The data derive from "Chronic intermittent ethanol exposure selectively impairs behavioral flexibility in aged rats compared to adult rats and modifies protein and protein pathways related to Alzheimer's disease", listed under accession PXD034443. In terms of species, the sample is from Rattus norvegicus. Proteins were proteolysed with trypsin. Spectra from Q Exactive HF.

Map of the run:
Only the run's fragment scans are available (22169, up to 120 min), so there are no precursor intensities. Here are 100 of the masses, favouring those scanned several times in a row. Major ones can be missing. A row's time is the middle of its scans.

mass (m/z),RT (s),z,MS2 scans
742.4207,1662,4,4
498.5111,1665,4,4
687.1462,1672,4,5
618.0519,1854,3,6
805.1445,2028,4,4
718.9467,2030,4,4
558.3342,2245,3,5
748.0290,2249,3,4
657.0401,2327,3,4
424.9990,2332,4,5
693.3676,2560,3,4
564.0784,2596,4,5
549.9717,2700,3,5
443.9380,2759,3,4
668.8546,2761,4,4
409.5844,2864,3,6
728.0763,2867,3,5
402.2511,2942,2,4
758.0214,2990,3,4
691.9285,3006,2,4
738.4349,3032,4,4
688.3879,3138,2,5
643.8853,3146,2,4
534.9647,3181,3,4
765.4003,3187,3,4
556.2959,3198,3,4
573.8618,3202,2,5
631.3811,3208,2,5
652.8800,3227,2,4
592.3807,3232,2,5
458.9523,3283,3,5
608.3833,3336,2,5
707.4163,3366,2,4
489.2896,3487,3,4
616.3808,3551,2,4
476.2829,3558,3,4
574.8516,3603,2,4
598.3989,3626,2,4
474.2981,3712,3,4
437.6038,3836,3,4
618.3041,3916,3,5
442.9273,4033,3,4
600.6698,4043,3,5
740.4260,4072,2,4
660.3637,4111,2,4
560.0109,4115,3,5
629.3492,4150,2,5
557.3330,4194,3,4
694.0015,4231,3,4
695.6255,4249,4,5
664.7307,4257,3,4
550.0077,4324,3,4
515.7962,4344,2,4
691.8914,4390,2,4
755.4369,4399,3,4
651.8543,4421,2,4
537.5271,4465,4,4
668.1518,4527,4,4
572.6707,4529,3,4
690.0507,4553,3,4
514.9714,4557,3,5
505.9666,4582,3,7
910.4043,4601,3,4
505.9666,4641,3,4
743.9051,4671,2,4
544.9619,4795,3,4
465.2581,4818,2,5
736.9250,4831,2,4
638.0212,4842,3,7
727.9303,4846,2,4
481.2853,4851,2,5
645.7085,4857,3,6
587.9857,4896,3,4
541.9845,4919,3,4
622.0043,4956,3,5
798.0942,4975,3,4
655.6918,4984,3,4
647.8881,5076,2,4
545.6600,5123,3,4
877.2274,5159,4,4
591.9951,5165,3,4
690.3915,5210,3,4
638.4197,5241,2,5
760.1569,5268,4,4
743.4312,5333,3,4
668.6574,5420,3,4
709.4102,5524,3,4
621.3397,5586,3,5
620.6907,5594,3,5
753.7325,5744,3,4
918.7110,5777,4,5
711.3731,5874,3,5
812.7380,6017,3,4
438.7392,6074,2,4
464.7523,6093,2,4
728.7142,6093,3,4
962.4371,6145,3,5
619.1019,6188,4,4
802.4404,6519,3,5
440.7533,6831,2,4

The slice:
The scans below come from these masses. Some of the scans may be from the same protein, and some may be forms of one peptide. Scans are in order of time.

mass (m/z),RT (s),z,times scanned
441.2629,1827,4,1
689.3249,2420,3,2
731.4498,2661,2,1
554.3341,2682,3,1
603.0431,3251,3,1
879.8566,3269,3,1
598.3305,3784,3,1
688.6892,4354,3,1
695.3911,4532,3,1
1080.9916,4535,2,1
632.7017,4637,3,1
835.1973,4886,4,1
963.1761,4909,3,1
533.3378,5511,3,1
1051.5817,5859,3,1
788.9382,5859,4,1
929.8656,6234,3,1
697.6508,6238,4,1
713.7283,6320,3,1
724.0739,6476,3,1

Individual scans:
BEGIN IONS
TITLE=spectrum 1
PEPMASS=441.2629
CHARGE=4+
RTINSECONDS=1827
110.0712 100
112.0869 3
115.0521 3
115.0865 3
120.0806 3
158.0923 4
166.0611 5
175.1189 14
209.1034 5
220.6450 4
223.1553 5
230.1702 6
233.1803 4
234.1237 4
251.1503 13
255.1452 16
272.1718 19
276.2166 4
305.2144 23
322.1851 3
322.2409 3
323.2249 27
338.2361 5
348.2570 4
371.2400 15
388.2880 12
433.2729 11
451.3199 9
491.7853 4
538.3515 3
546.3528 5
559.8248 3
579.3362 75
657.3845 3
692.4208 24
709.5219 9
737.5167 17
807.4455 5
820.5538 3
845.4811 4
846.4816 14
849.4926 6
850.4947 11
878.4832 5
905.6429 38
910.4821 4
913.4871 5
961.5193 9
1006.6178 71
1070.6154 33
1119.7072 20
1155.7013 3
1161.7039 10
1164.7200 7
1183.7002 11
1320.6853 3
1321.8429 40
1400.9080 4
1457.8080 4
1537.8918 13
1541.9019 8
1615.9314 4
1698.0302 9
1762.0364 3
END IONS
Ranked matches:
1. [TMTpro]-K[TMTpro]M[Oxidation]ADLHAVPR (99%)
Ions assigned: 175.1189 (y1+), 272.1718 (y2+), 371.2400 (y3+), 579.3362 (y5+), 692.4208 (y6+), 807.4455 (y7+), 878.4832 (y8+), 737.5167 (b1+), 1070.6154 (b4+), 1183.7002 (b5+), 158.0923 (y1-NH3+), 255.1452 (y2-NH3+), 961.5193 (y9-CH4SO+), 820.5538 (b2-CH4SO+), 1006.6178 (b4-CH4SO+), 1119.7072 (b5-CH4SO+), 709.5219 (a1+), 1155.7013 (a5+), 1762.0364 (parent+), 209.1034 (HA internal), 223.1553 (LH-CO internal), 251.1503 (LH internal), 322.1851 (LHA internal), 110.0712 (immonium H), 112.0869 (immonium R-NH3), 305.2144 (cleaved tag)

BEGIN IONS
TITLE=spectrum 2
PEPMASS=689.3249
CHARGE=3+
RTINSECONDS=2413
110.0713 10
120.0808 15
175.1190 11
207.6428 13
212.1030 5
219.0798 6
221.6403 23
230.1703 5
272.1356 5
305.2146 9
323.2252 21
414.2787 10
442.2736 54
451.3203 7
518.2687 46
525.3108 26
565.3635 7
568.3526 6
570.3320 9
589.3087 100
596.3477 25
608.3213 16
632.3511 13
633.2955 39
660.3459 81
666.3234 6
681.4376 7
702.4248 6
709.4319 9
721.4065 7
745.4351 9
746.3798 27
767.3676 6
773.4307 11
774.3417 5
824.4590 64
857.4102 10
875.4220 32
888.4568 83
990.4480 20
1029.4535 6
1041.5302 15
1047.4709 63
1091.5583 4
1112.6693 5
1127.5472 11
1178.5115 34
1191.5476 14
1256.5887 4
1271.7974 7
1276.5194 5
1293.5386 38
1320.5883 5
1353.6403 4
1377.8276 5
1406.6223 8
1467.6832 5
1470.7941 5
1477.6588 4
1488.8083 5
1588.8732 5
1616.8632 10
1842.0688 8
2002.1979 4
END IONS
Ranked matches:
1. [TMTpro]-HM[Oxidation]ALDMGN[Deamidated]EIDTQNR (99%)
Ions assigned: 175.1190 (y1+), 518.2687 (y4+), 633.2955 (y5+), 746.3798 (y6+), 875.4220 (y7+), 990.4480 (y8+), 1047.4709 (y9+), 1178.5115 (y10+), 1293.5386 (y11+), 1406.6223 (y12+), 1477.6588 (y13+), 442.2736 (b1+), 221.6403 (b1++), 589.3087 (b2+), 660.3459 (b3+), 773.4307 (b4+), 888.4568 (b5+), 1191.5476 (b8+), 1320.5883 (b9+), 272.1356 (y2-NH3+), 857.4102 (y7-H2O+), 1029.4535 (y9-H2O+), 1276.5194 (y11-NH3+), 525.3108 (b2-CH4SO+), 596.3477 (b3-CH4SO+), 709.4319 (b4-CH4SO+), 824.4590 (b5-CH4SO+), 1127.5472 (b8-CH4SO+), 1256.5887 (b9-CH4SO+), 414.2787 (a1+), 632.3511 (a3+), 745.4351 (a4+), 219.0798 (M[Oxidation]A internal), 110.0713 (immonium H), 305.2146 (cleaved tag)

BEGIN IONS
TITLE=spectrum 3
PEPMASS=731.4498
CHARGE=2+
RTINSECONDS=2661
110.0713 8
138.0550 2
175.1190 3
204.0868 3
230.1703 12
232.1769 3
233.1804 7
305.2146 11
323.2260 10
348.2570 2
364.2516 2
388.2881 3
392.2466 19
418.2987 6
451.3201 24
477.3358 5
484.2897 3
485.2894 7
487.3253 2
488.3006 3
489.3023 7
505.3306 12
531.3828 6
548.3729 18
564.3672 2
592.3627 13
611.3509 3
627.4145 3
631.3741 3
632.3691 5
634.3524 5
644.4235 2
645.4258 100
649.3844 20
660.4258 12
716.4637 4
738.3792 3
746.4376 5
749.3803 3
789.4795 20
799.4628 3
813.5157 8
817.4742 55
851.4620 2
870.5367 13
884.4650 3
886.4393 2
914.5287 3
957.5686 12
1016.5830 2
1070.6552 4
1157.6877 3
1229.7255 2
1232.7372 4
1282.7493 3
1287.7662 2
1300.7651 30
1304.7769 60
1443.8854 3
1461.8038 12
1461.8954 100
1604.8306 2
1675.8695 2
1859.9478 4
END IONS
Ranked matches:
1. [TMTpro]-SISGPAPPK[TMTpro] (99%)
Ions assigned: 451.3201 (y1+), 548.3729 (y2+), 645.4258 (y3+), 716.4637 (y4+), 813.5157 (y5+), 870.5367 (y6+), 957.5686 (y7+), 1070.6552 (y8+), 392.2466 (b1+), 505.3306 (b2+), 592.3627 (b3+), 649.3844 (b4+), 746.4376 (b5+), 817.4742 (b6+), 914.5287 (b7+), 627.4145 (y3-H2O+), 487.3253 (b2-H2O+), 631.3741 (b4-H2O+), 799.4628 (b6-H2O+), 364.2516 (a1+), 477.3358 (a2+), 564.3672 (a3+), 789.4795 (a6+), 1461.8954 (parent+), 305.2146 (cleaved tag)

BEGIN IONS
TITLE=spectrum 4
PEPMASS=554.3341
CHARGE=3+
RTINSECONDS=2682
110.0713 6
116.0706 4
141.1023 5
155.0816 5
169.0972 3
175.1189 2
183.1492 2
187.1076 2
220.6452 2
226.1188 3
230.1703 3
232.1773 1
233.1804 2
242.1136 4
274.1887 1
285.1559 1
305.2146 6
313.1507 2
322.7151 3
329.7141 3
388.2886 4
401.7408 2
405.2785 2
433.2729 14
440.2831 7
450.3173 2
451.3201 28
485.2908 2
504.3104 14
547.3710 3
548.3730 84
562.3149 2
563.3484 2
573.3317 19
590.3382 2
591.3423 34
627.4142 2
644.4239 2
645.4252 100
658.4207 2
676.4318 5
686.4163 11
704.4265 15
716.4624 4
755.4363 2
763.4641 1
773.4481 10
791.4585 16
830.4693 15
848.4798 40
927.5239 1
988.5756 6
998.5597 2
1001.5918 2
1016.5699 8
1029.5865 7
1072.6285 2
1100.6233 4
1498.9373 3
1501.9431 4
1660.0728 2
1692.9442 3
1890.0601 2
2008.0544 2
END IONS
Compared with scan 3, the neutral mass is about 199.10 Da heavier. Shared peaks include scan 3's y1+, y2+, y3+ and y4+. Shifted by that mass: scan 3's b1+ to 591.3423 (b3+ here), b2+ to 704.4265 (b4+ here), b3+ to 791.4585 (b5+ here), b4+ to 848.4798 (b6+ here), b6+ to 1016.5699 (b8+ here).
Ranked matches:
1. [TMTpro]-QASISGPAPPK[TMTpro] (99%)
Ions assigned: 451.3201 (y1+), 548.3730 (y2+), 645.4252 (y3+), 716.4624 (y4+), 433.2729 (b1+), 504.3104 (b2+), 591.3423 (b3+), 704.4265 (b4+), 791.4585 (b5+), 848.4798 (b6+), 1016.5699 (b8+), 627.4142 (y3-H2O+), 573.3317 (b3-H2O+), 686.4163 (b4-H2O+), 773.4481 (b5-H2O+), 830.4693 (b6-H2O+), 927.5239 (b7-H2O+), 998.5597 (b8-H2O+), 405.2785 (a1+), 563.3484 (a3+), 676.4318 (a4+), 763.4641 (a5+), 988.5756 (a8+), 141.1023 (PA-CO internal), 155.0816 (GP internal), 169.0972 (PA internal), 226.1188 (GPA internal), 242.1136 (SGP internal), 313.1507 (SGPA internal), 305.2146 (cleaved tag)

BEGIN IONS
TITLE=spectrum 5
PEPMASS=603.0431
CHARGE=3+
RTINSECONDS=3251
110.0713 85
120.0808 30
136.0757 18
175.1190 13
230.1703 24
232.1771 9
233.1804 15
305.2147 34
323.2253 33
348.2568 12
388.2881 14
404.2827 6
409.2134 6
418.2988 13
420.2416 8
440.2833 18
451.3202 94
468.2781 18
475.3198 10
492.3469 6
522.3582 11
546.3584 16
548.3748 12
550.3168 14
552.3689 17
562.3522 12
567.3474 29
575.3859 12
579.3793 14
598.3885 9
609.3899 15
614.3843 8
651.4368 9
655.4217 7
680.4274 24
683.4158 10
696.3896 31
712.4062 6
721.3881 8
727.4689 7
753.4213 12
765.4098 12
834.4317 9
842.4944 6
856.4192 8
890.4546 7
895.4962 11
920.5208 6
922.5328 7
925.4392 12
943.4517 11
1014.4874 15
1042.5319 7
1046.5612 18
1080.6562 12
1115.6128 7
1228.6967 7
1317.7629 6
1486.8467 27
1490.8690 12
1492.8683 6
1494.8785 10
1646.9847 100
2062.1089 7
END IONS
Ranked matches: unidentified

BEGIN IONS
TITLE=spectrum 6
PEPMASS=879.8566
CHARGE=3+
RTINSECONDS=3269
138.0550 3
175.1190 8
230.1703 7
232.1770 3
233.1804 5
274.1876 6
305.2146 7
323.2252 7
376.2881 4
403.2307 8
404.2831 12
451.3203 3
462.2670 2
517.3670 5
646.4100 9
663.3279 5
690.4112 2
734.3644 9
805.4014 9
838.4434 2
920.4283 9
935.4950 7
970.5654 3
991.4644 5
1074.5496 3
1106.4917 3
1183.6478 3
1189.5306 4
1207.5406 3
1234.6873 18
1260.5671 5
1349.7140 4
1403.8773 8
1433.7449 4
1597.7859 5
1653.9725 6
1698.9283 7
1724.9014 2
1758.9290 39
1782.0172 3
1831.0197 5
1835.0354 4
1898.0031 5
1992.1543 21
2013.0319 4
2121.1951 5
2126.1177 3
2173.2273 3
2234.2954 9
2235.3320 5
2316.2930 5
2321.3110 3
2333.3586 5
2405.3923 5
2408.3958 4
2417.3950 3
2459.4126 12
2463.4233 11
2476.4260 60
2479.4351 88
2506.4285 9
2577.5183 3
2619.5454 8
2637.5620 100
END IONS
Ranked matches:
1. [TMTpro]-VIEPLK[TMTpro]DFHK[TMTpro]DEVR (99%)
Ions assigned: 175.1190 (y1+), 274.1876 (y2+), 403.2307 (y3+), 1234.6873 (y7+), 1349.7140 (y8+), 1782.0172 (y9+), 1992.1543 (y11+), 2121.1951 (y12+), 2234.2954 (y13+), 404.2831 (b1+), 517.3670 (b2+), 646.4100 (b3+), 1403.8773 (b7+), 2235.3320 (b11+), 376.2881 (a1+), 2637.5620 (parent+), 305.2146 (cleaved tag)

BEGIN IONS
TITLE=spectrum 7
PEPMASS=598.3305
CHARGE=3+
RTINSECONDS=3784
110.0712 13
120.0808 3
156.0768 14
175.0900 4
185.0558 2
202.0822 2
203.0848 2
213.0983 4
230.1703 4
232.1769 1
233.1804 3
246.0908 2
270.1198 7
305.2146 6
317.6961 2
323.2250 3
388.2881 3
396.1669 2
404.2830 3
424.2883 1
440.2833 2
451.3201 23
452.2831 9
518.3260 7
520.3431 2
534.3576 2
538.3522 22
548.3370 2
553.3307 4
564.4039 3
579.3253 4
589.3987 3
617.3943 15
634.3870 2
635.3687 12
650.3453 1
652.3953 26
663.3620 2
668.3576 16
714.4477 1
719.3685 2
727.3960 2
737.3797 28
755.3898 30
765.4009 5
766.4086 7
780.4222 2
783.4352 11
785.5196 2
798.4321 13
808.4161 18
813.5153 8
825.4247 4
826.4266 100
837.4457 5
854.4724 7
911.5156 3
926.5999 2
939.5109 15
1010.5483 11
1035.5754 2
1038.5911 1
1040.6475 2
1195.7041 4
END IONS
Ranked matches:
1. [TMTpro]-FTDSAIAMNSK[TMTpro] (99%)
Ions assigned: 451.3201 (y1+), 538.3522 (y2+), 652.3953 (y3+), 783.4352 (y4+), 854.4724 (y5+), 1038.5911 (y7+), 452.2831 (b1+), 553.3307 (b2+), 668.3576 (b3+), 755.3898 (b4+), 826.4266 (b5+), 939.5109 (b6+), 1010.5483 (b7+), 520.3431 (y2-H2O+), 634.3870 (y3-H2O+), 635.3687 (y3-NH3+), 317.6961 (y3-H2O++), 766.4086 (y4-NH3+), 837.4457 (y5-NH3+), 650.3453 (b3-H2O+), 737.3797 (b4-H2O+), 808.4161 (b5-H2O+), 424.2883 (a1+), 727.3960 (a4+), 798.4321 (a5+), 911.5156 (a6+), 175.0900 (AM-CO internal), 202.0822 (NS internal), 203.0848 (AM internal), 246.0908 (MN internal), 120.0808 (immonium F), 305.2146 (cleaved tag)

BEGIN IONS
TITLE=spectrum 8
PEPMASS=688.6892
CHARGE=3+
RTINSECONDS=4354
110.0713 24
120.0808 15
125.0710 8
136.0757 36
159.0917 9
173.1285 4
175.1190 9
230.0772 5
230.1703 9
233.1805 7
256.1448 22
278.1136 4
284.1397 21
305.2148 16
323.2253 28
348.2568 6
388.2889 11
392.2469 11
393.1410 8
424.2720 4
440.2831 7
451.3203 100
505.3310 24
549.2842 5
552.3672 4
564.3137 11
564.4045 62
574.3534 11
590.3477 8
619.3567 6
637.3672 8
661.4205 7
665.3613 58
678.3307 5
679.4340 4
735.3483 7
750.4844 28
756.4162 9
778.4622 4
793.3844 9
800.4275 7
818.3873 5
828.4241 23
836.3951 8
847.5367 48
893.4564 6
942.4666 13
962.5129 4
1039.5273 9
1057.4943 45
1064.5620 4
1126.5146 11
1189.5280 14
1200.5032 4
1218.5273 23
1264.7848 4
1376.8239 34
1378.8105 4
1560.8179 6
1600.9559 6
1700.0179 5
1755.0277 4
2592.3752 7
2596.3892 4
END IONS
Ranked matches:
1. [TMTpro]-SLC[Carbamidomethyl]YNDC[Carbamidomethyl]PWIK[TMTpro] (99%)
Ions assigned: 451.3203 (y1+), 564.4045 (y2+), 750.4844 (y3+), 847.5367 (y4+), 424.2720 (y4++), 392.2469 (b1+), 505.3310 (b2+), 665.3613 (b3+), 828.4241 (b4+), 942.4666 (b5+), 1057.4943 (b6+), 1200.5032 (b7-NH3+), 637.3672 (a3+), 800.4275 (a4+), 230.0772 (ND internal), 256.1448 (PW-CO internal), 278.1136 (YN internal), 284.1397 (PW internal), 393.1410 (YND internal), 136.0757 (immonium Y), 159.0917 (immonium W), 305.2148 (cleaved tag)

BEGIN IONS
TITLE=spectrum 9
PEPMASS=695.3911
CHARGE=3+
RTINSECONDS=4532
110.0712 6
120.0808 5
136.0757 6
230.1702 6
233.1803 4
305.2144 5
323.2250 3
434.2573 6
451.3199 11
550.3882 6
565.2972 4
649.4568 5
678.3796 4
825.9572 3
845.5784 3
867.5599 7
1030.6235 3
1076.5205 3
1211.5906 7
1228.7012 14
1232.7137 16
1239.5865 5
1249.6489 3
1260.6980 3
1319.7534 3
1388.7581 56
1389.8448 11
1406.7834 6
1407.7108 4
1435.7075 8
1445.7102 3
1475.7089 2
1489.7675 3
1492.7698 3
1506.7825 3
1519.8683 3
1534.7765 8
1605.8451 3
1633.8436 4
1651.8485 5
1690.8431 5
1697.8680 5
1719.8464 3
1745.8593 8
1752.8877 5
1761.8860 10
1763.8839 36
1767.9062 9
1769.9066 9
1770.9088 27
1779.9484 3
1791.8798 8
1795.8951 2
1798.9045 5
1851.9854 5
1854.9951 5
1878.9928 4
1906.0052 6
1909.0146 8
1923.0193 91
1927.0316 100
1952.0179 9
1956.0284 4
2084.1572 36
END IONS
Ranked matches: no reliable match

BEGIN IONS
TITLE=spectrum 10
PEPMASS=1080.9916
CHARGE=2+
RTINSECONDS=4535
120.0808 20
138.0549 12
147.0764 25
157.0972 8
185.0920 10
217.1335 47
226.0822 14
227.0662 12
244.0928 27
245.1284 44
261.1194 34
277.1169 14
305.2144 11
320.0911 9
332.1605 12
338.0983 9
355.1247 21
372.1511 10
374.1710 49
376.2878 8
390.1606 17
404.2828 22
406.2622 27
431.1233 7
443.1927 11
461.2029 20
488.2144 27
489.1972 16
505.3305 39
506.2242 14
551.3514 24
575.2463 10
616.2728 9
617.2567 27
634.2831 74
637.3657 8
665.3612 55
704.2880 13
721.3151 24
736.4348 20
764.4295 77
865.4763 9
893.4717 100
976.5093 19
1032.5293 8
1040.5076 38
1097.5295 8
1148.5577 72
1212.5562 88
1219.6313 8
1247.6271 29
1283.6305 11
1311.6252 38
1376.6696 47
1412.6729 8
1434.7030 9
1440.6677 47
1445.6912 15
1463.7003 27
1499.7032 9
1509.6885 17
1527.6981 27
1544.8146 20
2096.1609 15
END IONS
Ranked matches:
1. [TMTpro]-TVC[Carbamidomethyl]VEM[Oxidation]GDVESPFENQ (99%)
Ions assigned: 147.0764 (y1+), 261.1194 (y2+), 390.1606 (y3+), 634.2831 (y5+), 721.3151 (y6+), 406.2622 (b1+), 505.3305 (b2+), 665.3612 (b3+), 764.4295 (b4+), 893.4717 (b5+), 1040.5076 (b6+), 1097.5295 (b7+), 1212.5562 (b8+), 1311.6252 (b9+), 1440.6677 (b10+), 1527.6981 (b11+), 244.0928 (y2-NH3+), 372.1511 (y3-H2O+), 616.2728 (y5-H2O+), 617.2567 (y5-NH3+), 704.2880 (y6-NH3+), 976.5093 (b6-CH4SO+), 1148.5577 (b8-CH4SO+), 1247.6271 (b9-CH4SO+), 1376.6696 (b10-CH4SO+), 1463.7003 (b11-CH4SO+), 1509.6885 (b11-H2O+), 637.3657 (a3+), 736.4348 (a4+), 865.4763 (a5+), 1283.6305 (a9+), 1412.6729 (a10+), 1499.7032 (a11+), 157.0972 (SP-CO internal), 185.0920 (SP internal), 217.1335 (PF-CO internal), 245.1284 (PF internal), 277.1169 (FE internal), 320.0911 (M[Oxidation]GD internal), 332.1605 (SPF internal), 374.1710 (PFE internal), 461.2029 (ESPF internal), 488.2144 (VC[Carbamidomethyl]VE internal), 120.0808 (immonium F), 305.2144 (cleaved tag)

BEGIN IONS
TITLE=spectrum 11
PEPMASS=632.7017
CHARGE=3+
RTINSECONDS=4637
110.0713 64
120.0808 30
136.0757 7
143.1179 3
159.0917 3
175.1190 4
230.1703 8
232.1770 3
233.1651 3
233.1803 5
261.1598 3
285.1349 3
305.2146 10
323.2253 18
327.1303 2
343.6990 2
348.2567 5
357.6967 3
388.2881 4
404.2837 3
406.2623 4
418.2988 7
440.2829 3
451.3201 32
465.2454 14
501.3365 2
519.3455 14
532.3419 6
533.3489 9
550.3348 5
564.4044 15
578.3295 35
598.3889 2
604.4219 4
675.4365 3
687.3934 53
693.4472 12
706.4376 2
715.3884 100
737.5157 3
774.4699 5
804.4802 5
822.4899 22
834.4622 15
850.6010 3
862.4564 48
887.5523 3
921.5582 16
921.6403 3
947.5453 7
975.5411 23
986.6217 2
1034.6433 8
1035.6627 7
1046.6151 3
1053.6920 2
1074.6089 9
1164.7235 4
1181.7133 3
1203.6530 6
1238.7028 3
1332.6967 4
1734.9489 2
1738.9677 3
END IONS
Ranked matches:
1. [TMTpro]-C[Carbamidomethyl]LHFLVEELK[TMTpro] (99%)
Ions assigned: 451.3201 (y1+), 564.4044 (y2+), 693.4472 (y3+), 822.4899 (y4+), 921.5582 (y5+), 1034.6433 (y6+), 1181.7133 (y7+), 465.2454 (b1+), 578.3295 (b2+), 715.3884 (b3+), 862.4564 (b4+), 975.5411 (b5+), 1074.6089 (b6+), 1203.6530 (b7+), 1332.6967 (b8+), 675.4365 (y3-H2O+), 804.4802 (y4-H2O+), 550.3348 (a2+), 687.3934 (a3+), 834.4622 (a4+), 947.5453 (a5+), 1046.6151 (a6+), 233.1651 (FL-CO internal), 261.1598 (FL internal), 285.1349 (HF internal), 110.0713 (immonium H), 120.0808 (immonium F), 305.2146 (cleaved tag)

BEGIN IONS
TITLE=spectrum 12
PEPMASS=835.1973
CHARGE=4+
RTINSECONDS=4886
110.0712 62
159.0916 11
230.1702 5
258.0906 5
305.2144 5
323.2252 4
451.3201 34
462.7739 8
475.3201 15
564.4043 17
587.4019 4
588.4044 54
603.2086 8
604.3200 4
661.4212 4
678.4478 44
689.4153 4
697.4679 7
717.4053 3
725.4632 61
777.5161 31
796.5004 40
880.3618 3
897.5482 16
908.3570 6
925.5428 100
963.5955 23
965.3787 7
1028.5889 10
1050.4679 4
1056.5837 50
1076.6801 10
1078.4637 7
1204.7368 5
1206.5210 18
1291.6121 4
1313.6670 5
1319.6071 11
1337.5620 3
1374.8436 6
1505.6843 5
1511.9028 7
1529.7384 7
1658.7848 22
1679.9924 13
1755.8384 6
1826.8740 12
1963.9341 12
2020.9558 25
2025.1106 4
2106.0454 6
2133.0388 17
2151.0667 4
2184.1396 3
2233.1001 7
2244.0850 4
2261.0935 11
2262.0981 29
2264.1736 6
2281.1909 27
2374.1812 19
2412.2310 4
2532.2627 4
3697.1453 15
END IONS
Ranked matches:
1. [TMTpro]-GILHAEMPC[Carbamidomethyl]SEEPAHGLQLWVNLK[TMTpro] (99%)
Ions assigned: 451.3201 (y1+), 564.4043 (y2+), 678.4478 (y3+), 777.5161 (y4+), 963.5955 (y5+), 1076.6801 (y6+), 1204.7368 (y7+), 1374.8436 (y9+), 1511.9028 (y10+), 1679.9924 (y12+), 2025.1106 (y15+), 475.3201 (b2+), 588.4044 (b3+), 725.4632 (b4+), 796.5004 (b5+), 925.5428 (b6+), 1056.5837 (b7+), 1313.6670 (b9+), 1529.7384 (b11+), 1658.7848 (b12+), 1755.8384 (b13+), 1826.8740 (b14+), 1963.9341 (b15+), 2020.9558 (b16+), 2262.0981 (b18+), 661.4212 (y3-NH3+), 2264.1736 (y17-H2O+), 2244.0850 (b18-H2O+), 697.4679 (a4+), 897.5482 (a6+), 1028.5889 (a7+), 258.0906 (PC[Carbamidomethyl] internal), 603.2086 (PC[Carbamidomethyl]SEE internal), 604.3200 (PAHGLQ internal), 110.0712 (immonium H), 159.0916 (immonium W), 305.2144 (cleaved tag)

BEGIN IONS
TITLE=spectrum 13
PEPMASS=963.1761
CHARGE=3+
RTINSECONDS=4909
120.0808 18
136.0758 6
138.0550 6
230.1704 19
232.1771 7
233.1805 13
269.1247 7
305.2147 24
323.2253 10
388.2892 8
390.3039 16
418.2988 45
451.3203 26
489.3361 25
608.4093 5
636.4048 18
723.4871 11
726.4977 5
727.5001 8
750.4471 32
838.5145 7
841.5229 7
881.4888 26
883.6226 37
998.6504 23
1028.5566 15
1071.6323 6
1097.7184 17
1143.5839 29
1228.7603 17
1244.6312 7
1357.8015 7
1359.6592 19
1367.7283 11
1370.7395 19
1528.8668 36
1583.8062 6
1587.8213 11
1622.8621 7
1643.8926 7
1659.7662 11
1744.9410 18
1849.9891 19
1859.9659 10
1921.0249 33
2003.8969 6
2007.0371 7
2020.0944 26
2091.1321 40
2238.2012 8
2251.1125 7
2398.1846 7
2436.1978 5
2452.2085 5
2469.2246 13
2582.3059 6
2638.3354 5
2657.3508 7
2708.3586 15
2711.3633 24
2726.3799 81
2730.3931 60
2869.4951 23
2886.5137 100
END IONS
Ranked matches:
1. [TMTpro]-IAFNMFDTDGNEMVDK[TMTpro]K[TMTpro] (99%)
Ions assigned: 451.3203 (y1+), 883.6226 (y2+), 998.6504 (y3+), 1097.7184 (y4+), 1228.7603 (y5+), 1357.8015 (y6+), 1528.8668 (y8+), 1643.8926 (y9+), 1744.9410 (y10+), 1859.9659 (y11+), 2007.0371 (y12+), 418.2988 (b1+), 489.3361 (b2+), 636.4048 (b3+), 750.4471 (b4+), 881.4888 (b5+), 1028.5566 (b6+), 1143.5839 (b7+), 1244.6312 (b8+), 1359.6592 (b9+), 1659.7662 (b12+), 2452.2085 (y16-H2O+), 390.3039 (a1+), 608.4093 (a3+), 120.0808 (immonium F), 305.2147 (cleaved tag)

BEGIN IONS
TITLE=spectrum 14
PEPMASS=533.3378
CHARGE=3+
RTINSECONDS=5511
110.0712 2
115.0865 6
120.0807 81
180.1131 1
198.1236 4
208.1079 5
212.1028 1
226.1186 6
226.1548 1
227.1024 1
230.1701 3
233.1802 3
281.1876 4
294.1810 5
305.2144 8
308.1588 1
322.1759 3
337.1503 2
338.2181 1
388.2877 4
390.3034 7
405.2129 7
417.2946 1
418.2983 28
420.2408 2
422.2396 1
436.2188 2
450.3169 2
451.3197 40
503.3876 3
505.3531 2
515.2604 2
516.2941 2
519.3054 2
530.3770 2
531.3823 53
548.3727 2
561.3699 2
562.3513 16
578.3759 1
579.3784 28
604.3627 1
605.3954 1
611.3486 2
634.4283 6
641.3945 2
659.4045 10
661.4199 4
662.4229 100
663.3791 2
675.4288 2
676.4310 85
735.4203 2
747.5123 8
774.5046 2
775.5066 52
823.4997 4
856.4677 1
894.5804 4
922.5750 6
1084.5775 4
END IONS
Ranked matches:
1. [TMTpro]-LIMLFPQK[TMTpro] (99%)
Ions assigned: 451.3197 (y1+), 579.3784 (y2+), 676.4310 (y3+), 823.4997 (y4+), 418.2983 (b1+), 531.3823 (b2+), 662.4229 (b3+), 775.5066 (b4+), 922.5750 (b5+), 561.3699 (y2-H2O+), 562.3513 (y2-NH3+), 659.4045 (y3-NH3+), 390.3034 (a1+), 503.3876 (a2+), 634.4283 (a3+), 747.5123 (a4+), 894.5804 (a5+), 198.1236 (PQ-CO internal), 226.1186 (PQ internal), 120.0807 (immonium F), 305.2144 (cleaved tag)

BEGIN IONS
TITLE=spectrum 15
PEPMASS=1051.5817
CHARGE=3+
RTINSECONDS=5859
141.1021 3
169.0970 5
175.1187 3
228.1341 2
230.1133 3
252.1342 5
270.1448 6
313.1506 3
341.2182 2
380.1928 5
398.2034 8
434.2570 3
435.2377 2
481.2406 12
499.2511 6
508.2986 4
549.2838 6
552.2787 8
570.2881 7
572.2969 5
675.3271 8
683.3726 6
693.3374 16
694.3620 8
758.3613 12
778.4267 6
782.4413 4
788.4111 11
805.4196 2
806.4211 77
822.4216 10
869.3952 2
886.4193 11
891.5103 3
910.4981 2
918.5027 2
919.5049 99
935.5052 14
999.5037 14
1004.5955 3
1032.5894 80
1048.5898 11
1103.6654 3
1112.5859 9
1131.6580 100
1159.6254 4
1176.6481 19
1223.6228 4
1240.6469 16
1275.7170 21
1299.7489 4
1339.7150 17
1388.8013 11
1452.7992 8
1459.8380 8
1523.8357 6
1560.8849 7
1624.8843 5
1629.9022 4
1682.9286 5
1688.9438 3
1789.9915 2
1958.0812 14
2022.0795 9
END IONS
Ranked matches:
1. [TMTpro]-EDGSIIIVPATQTAIVQLLQGEHM[Oxidation]LR (99%)
Ions assigned: 175.1187 (y1+), 435.2377 (y3+), 572.2969 (y4+), 758.3613 (y6+), 886.4193 (y7+), 999.5037 (y8+), 1112.5859 (y9+), 1240.6469 (y10+), 1339.7150 (y11+), 1452.7992 (y12+), 1523.8357 (y13+), 1624.8843 (y14+), 2022.0795 (y18+), 434.2570 (b1+), 549.2838 (b2+), 693.3374 (b4+), 806.4211 (b5+), 919.5049 (b6+), 1032.5894 (b7+), 1131.6580 (b8+), 1299.7489 (b10+), 1629.9022 (b13+), 508.2986 (y4-CH4SO+), 694.3620 (y6-CH4SO+), 822.4216 (y7-CH4SO+), 869.3952 (y7-NH3+), 935.5052 (y8-CH4SO+), 1048.5898 (y9-CH4SO+), 1176.6481 (y10-CH4SO+), 1223.6228 (y10-NH3+), 1275.7170 (y11-CH4SO+), 1388.8013 (y12-CH4SO+), 1459.8380 (y13-CH4SO+), 1560.8849 (y14-CH4SO+), 1688.9438 (y15-CH4SO+), 1789.9915 (y16-CH4SO+), 1958.0812 (y18-CH4SO+), 675.3271 (b4-H2O+), 788.4111 (b5-H2O+), 1682.9286 (b14-H2O+), 778.4267 (a5+), 891.5103 (a6+), 1004.5955 (a7+), 1103.6654 (a8+), 141.1021 (PA-CO internal), 169.0970 (PA internal), 228.1341 (VQ internal), 230.1133 (TQ internal), 252.1342 (PAT-H2O internal), 270.1448 (PAT internal), 341.2182 (IVQ internal), 398.2034 (PATQ internal), 499.2511 (PATQT internal), 570.2881 (PATQTA internal)

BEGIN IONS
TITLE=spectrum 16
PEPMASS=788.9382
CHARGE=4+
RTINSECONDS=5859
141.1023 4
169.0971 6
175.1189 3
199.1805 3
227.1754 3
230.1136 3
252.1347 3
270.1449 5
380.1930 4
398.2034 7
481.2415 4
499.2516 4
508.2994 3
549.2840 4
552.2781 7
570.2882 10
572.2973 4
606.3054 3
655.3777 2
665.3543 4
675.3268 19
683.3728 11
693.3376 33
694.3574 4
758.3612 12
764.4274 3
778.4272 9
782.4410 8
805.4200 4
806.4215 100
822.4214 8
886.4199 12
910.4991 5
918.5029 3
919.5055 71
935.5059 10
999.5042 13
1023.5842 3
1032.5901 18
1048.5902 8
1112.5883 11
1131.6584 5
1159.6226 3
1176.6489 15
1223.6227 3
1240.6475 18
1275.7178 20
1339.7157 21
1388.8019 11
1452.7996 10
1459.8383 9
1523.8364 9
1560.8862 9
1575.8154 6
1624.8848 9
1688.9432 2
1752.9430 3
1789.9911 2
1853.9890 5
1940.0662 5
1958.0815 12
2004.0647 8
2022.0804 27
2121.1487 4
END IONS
Same neutral mass as scan 15, at another charge and at about the same time. Recurring here: that scan's y8+, y9+, y10+, y11+, y12+, y13+, y14+ and y18+.
Ranked matches:
1. [TMTpro]-EDGSIIIVPATQTAIVQLLQGEHM[Oxidation]LR (99%)
Ions assigned: 175.1189 (y1+), 572.2973 (y4+), 758.3612 (y6+), 886.4199 (y7+), 999.5042 (y8+), 1112.5883 (y9+), 1240.6475 (y10+), 1339.7157 (y11+), 1452.7996 (y12+), 1523.8364 (y13+), 1624.8848 (y14+), 1752.9430 (y15+), 1853.9890 (y16+), 2022.0804 (y18+), 2121.1487 (y19+), 549.2840 (b2+), 606.3054 (b3+), 693.3376 (b4+), 806.4215 (b5+), 919.5055 (b6+), 1032.5901 (b7+), 1131.6584 (b8+), 508.2994 (y4-CH4SO+), 822.4214 (y7-CH4SO+), 935.5059 (y8-CH4SO+), 1048.5902 (y9-CH4SO+), 1176.6489 (y10-CH4SO+), 1223.6227 (y10-NH3+), 1275.7178 (y11-CH4SO+), 1388.8019 (y12-CH4SO+), 1459.8383 (y13-CH4SO+), 1560.8862 (y14-CH4SO+), 1688.9432 (y15-CH4SO+), 1789.9911 (y16-CH4SO+), 1958.0815 (y18-CH4SO+), 2004.0647 (y18-H2O+), 675.3268 (b4-H2O+), 778.4272 (a5+), 141.1023 (PA-CO internal), 169.0971 (PA internal), 199.1805 (II-CO internal), 227.1754 (II internal), 230.1136 (TQ internal), 252.1347 (PAT-H2O internal), 270.1449 (PAT internal), 398.2034 (PATQ internal), 499.2516 (PATQT internal), 570.2882 (PATQTA internal)

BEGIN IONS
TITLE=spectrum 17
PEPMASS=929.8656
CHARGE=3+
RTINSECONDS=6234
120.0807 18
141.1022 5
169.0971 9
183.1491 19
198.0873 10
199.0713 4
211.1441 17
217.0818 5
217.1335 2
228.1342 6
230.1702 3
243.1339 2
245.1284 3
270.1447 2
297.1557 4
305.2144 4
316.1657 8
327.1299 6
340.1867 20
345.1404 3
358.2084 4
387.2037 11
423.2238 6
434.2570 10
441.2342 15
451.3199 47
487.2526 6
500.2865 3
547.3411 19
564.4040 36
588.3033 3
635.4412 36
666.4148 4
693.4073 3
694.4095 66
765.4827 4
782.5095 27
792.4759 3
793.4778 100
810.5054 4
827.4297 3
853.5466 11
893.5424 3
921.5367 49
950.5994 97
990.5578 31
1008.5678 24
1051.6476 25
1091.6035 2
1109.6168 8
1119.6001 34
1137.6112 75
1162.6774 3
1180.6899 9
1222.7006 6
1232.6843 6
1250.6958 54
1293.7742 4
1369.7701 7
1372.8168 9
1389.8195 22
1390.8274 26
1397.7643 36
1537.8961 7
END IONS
Ranked matches:
1. [TMTpro]-ELFVQSEIFPLETPAFAIK[TMTpro] (99%)
Ions assigned: 451.3199 (y1+), 564.4040 (y2+), 635.4412 (y3+), 782.5095 (y4+), 853.5466 (y5+), 950.5994 (y6+), 1051.6476 (y7+), 1180.6899 (y8+), 1293.7742 (y9+), 1390.8274 (y10+), 1537.8961 (y11+), 434.2570 (b1+), 547.3411 (b2+), 694.4095 (b3+), 793.4778 (b4+), 921.5367 (b5+), 1008.5678 (b6+), 1137.6112 (b7+), 1250.6958 (b8+), 1397.7643 (b9+), 765.4827 (y4-NH3+), 1162.6774 (y8-H2O+), 1372.8168 (y10-H2O+), 990.5578 (b6-H2O+), 1119.6001 (b7-H2O+), 1232.6843 (b8-H2O+), 666.4148 (a3+), 893.5424 (a5+), 1109.6168 (a7+), 1222.7006 (a8+), 1369.7701 (a9+), 141.1022 (PA-CO internal), 169.0971 (PA internal), 183.1491 (PL-CO internal), 199.0713 (SE-H2O internal), 211.1441 (PL internal), 217.0818 (SE internal), 217.1335 (FP-CO internal), 228.1342 (VQ internal), 243.1339 (EI internal), 245.1284 (FP internal), 270.1447 (TPA internal), 316.1657 (PAF internal), 327.1299 (QSE-H2O internal), 340.1867 (PLE internal), 345.1404 (QSE internal), 387.2037 (PAFA internal), 441.2342 (PLET internal), 487.2526 (EIFP internal), 500.2865 (PAFAI internal), 120.0807 (immonium F), 305.2144 (cleaved tag)

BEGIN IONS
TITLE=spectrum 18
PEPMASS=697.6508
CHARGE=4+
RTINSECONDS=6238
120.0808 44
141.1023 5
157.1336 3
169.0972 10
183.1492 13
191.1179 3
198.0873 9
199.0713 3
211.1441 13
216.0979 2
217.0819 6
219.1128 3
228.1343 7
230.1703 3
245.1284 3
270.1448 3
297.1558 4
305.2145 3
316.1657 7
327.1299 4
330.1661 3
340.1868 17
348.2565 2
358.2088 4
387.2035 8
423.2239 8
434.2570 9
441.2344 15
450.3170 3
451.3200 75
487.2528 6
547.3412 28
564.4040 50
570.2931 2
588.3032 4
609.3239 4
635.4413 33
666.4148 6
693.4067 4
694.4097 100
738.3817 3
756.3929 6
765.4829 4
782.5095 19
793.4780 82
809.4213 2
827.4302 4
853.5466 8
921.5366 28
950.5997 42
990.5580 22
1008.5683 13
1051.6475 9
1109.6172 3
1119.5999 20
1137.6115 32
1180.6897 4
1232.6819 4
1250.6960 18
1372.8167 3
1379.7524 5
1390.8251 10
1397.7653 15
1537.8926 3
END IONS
The same neutral mass as scan 17, in a different charge state and at about the same time. The peaks in common include that scan's y3+, y4+, y5+, y6+, y7+, y8+, y10+ and y11+.
Ranked matches:
1. [TMTpro]-ELFVQSEIFPLETPAFAIK[TMTpro] (99%)
Ions assigned: 451.3200 (y1+), 564.4040 (y2+), 635.4413 (y3+), 782.5095 (y4+), 853.5466 (y5+), 950.5997 (y6+), 1051.6475 (y7+), 1180.6897 (y8+), 1390.8251 (y10+), 1537.8926 (y11+), 434.2570 (b1+), 547.3412 (b2+), 694.4097 (b3+), 793.4780 (b4+), 921.5366 (b5+), 1008.5683 (b6+), 1137.6115 (b7+), 1250.6960 (b8+), 1397.7653 (b9+), 765.4829 (y4-NH3+), 1372.8167 (y10-H2O+), 990.5580 (b6-H2O+), 1119.5999 (b7-H2O+), 1232.6819 (b8-H2O+), 1379.7524 (b9-H2O+), 666.4148 (a3+), 1109.6172 (a7+), 141.1023 (PA-CO internal), 169.0972 (PA internal), 183.1492 (PL-CO internal), 191.1179 (AF-CO internal), 198.0873 (QS-H2O internal), 199.0713 (SE-H2O internal), 211.1441 (PL internal), 216.0979 (QS internal), 217.0819 (SE internal), 219.1128 (AF internal), 228.1343 (VQ internal), 245.1284 (FP internal), 270.1448 (TPA internal), 316.1657 (PAF internal), 330.1661 (SEI internal), 340.1868 (PLE internal), 387.2035 (PAFA internal), 441.2344 (PLET internal), 487.2528 (EIFP internal), 609.3239 (PLETPA internal), 120.0808 (immonium F), 305.2145 (cleaved tag)

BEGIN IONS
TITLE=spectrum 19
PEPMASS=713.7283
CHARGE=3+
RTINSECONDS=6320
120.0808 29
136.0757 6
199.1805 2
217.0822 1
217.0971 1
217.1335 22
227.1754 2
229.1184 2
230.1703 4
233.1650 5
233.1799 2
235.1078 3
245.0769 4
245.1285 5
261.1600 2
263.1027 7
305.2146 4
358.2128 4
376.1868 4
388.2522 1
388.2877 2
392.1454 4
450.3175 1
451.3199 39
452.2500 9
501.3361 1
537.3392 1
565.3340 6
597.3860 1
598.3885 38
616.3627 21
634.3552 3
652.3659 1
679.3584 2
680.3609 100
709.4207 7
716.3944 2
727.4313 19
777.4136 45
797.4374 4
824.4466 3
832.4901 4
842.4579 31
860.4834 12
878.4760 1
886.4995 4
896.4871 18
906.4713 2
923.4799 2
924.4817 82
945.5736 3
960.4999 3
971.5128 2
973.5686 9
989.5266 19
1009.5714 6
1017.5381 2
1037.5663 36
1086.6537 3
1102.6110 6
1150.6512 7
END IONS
Ranked matches:
1. [TMTpro]-M[Oxidation]LDPFLLFDEFK[TMTpro] (99%)
Ions assigned: 451.3199 (y1+), 598.3885 (y2+), 727.4313 (y3+), 842.4579 (y4+), 989.5266 (y5+), 1102.6110 (y6+), 452.2500 (b1+), 565.3340 (b2+), 680.3609 (b3+), 777.4136 (b4+), 924.4817 (b5+), 1037.5663 (b6+), 1150.6512 (b7+), 709.4207 (y3-H2O+), 824.4466 (y4-H2O+), 971.5128 (y5-H2O+), 501.3361 (b2-CH4SO+), 616.3627 (b3-CH4SO+), 860.4834 (b5-CH4SO+), 906.4713 (b5-H2O+), 973.5686 (b6-CH4SO+), 1086.6537 (b7-CH4SO+), 537.3392 (a2+), 652.3659 (a3+), 896.4871 (a5+), 1009.5714 (a6+), 199.1805 (LL-CO internal), 217.0822 (DE-CO internal), 217.1335 (PF-CO internal), 227.1754 (LL internal), 229.1184 (LD internal), 233.1650 (FL-CO internal), 235.1078 (FD-CO internal), 245.0769 (DE internal), 245.1285 (PF internal), 261.1600 (FL internal), 263.1027 (FD internal), 358.2128 (PFL internal), 376.1868 (LFD internal), 392.1454 (FDE internal), 120.0808 (immonium F), 305.2146 (cleaved tag)

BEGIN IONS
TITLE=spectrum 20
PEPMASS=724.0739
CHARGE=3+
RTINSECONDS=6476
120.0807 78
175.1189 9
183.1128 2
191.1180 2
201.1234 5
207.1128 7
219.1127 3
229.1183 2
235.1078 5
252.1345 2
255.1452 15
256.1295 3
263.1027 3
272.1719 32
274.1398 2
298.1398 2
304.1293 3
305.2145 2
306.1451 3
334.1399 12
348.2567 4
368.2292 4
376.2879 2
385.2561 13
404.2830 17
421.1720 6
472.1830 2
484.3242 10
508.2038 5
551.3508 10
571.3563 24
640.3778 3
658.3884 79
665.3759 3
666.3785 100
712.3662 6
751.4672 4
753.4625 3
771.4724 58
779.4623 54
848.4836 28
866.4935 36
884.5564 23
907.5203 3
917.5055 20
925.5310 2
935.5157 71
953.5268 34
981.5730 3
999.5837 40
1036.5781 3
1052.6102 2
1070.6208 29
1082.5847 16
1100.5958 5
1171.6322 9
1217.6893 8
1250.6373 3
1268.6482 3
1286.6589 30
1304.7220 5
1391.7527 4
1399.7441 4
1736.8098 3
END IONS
Ranked matches:
1. [TMTpro]-VFDISSFADLLSSVLPR (99%)
Ions assigned: 175.1189 (y1+), 272.1719 (y2+), 385.2561 (y3+), 484.3242 (y4+), 571.3563 (y5+), 658.3884 (y6+), 771.4724 (y7+), 884.5564 (y8+), 999.5837 (y9+), 1070.6208 (y10+), 1217.6893 (y11+), 1304.7220 (y12+), 1391.7527 (y13+), 404.2830 (b1+), 551.3508 (b2+), 666.3785 (b3+), 779.4623 (b4+), 866.4935 (b5+), 953.5268 (b6+), 1100.5958 (b7+), 1171.6322 (b8+), 1286.6589 (b9+), 1399.7441 (b10+), 255.1452 (y2-NH3+), 368.2292 (y3-NH3+), 640.3778 (y6-H2O+), 753.4625 (y7-H2O+), 981.5730 (y9-H2O+), 1052.6102 (y10-H2O+), 848.4836 (b5-H2O+), 935.5157 (b6-H2O+), 1082.5847 (b7-H2O+), 1268.6482 (b9-H2O+), 376.2879 (a1+), 751.4672 (a4+), 925.5310 (a6+), 183.1128 (IS-H2O internal), 191.1180 (FA-CO internal), 201.1234 (IS internal), 207.1128 (SF-CO internal), 219.1127 (FA internal), 229.1183 (DI internal), 235.1078 (SF internal), 256.1295 (SSV-H2O internal), 263.1027 (FD internal), 274.1398 (SSV internal), 306.1451 (SFA internal), 334.1399 (FAD internal), 421.1720 (SFAD internal), 120.0807 (immonium F), 305.2145 (cleaved tag)

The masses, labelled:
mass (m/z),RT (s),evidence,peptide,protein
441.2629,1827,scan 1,[TMTpro]-K[TMTpro]M[Oxidation]ADLHAVPR,Dpysl3
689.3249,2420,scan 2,[TMTpro]-HM[Oxidation]ALDMGN[Deamidated]EIDTQNR,Snap25
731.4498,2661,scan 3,[TMTpro]-SISGPAPPK[TMTpro],Syn1
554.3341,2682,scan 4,[TMTpro]-QASISGPAPPK[TMTpro],Syn1
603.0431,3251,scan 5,unassigned,-
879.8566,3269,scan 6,[TMTpro]-VIEPLK[TMTpro]DFHK[TMTpro]DEVR,Gmps
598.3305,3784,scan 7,[TMTpro]-FTDSAIAMNSK[TMTpro],Atxn2l
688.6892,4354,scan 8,[TMTpro]-SLC[Carbamidomethyl]YNDC[Carbamidomethyl]PWIK[TMTpro],Sacs
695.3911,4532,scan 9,unassigned,-
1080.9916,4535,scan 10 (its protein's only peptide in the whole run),[TMTpro]-TVC[Carbamidomethyl]VEM[Oxidation]GDVESPFENQ,Aldh9a1 (rests on one peptide)
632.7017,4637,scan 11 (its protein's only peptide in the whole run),[TMTpro]-C[Carbamidomethyl]LHFLVEELK[TMTpro],Mfn1 (rests on one peptide)
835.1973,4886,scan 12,[TMTpro]-GILHAEMPC[Carbamidomethyl]SEEPAHGLQLWVNLK[TMTpro],Pir
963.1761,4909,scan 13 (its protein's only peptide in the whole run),[TMTpro]-IAFNMFDTDGNEMVDK[TMTpro]K[TMTpro],Micu3 (rests on one peptide)
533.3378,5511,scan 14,[TMTpro]-LIMLFPQK[TMTpro],Sacs
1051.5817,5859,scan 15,[TMTpro]-EDGSIIIVPATQTAIVQLLQGEHM[Oxidation]LR,Wdr7
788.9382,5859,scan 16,[TMTpro]-EDGSIIIVPATQTAIVQLLQGEHM[Oxidation]LR,Wdr7
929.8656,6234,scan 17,[TMTpro]-ELFVQSEIFPLETPAFAIK[TMTpro],Gmps
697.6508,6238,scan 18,[TMTpro]-ELFVQSEIFPLETPAFAIK[TMTpro],Gmps
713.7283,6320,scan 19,[TMTpro]-M[Oxidation]LDPFLLFDEFK[TMTpro],Pir
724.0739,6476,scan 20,[TMTpro]-VFDISSFADLLSSVLPR,Sacs

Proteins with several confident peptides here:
- Scans 3 and 4: 2 peptides of Synapsin-1 (Syn1, P09951). These scans cover residues 564-574 of its 704 residues.
- Scans 6, 17 and 18: 2 peptides of GMP synthase [glutamine-hydrolyzing] (Gmps, Q4V7C6). These scans cover residues 47-65 and 407-420 of its 693 residues.
- Scans 8, 14 and 20: 3 peptides of Sacsin (Sacs, D4A1D3). These scans cover residues 2475-2485, 3218-3234 and 3971-3978 of its 4590 residues.
- Scans 12 and 19: 2 peptides of Pirin (Pir, Q5M827). These scans cover residues 35-46 and 98-121 of its 291 residues.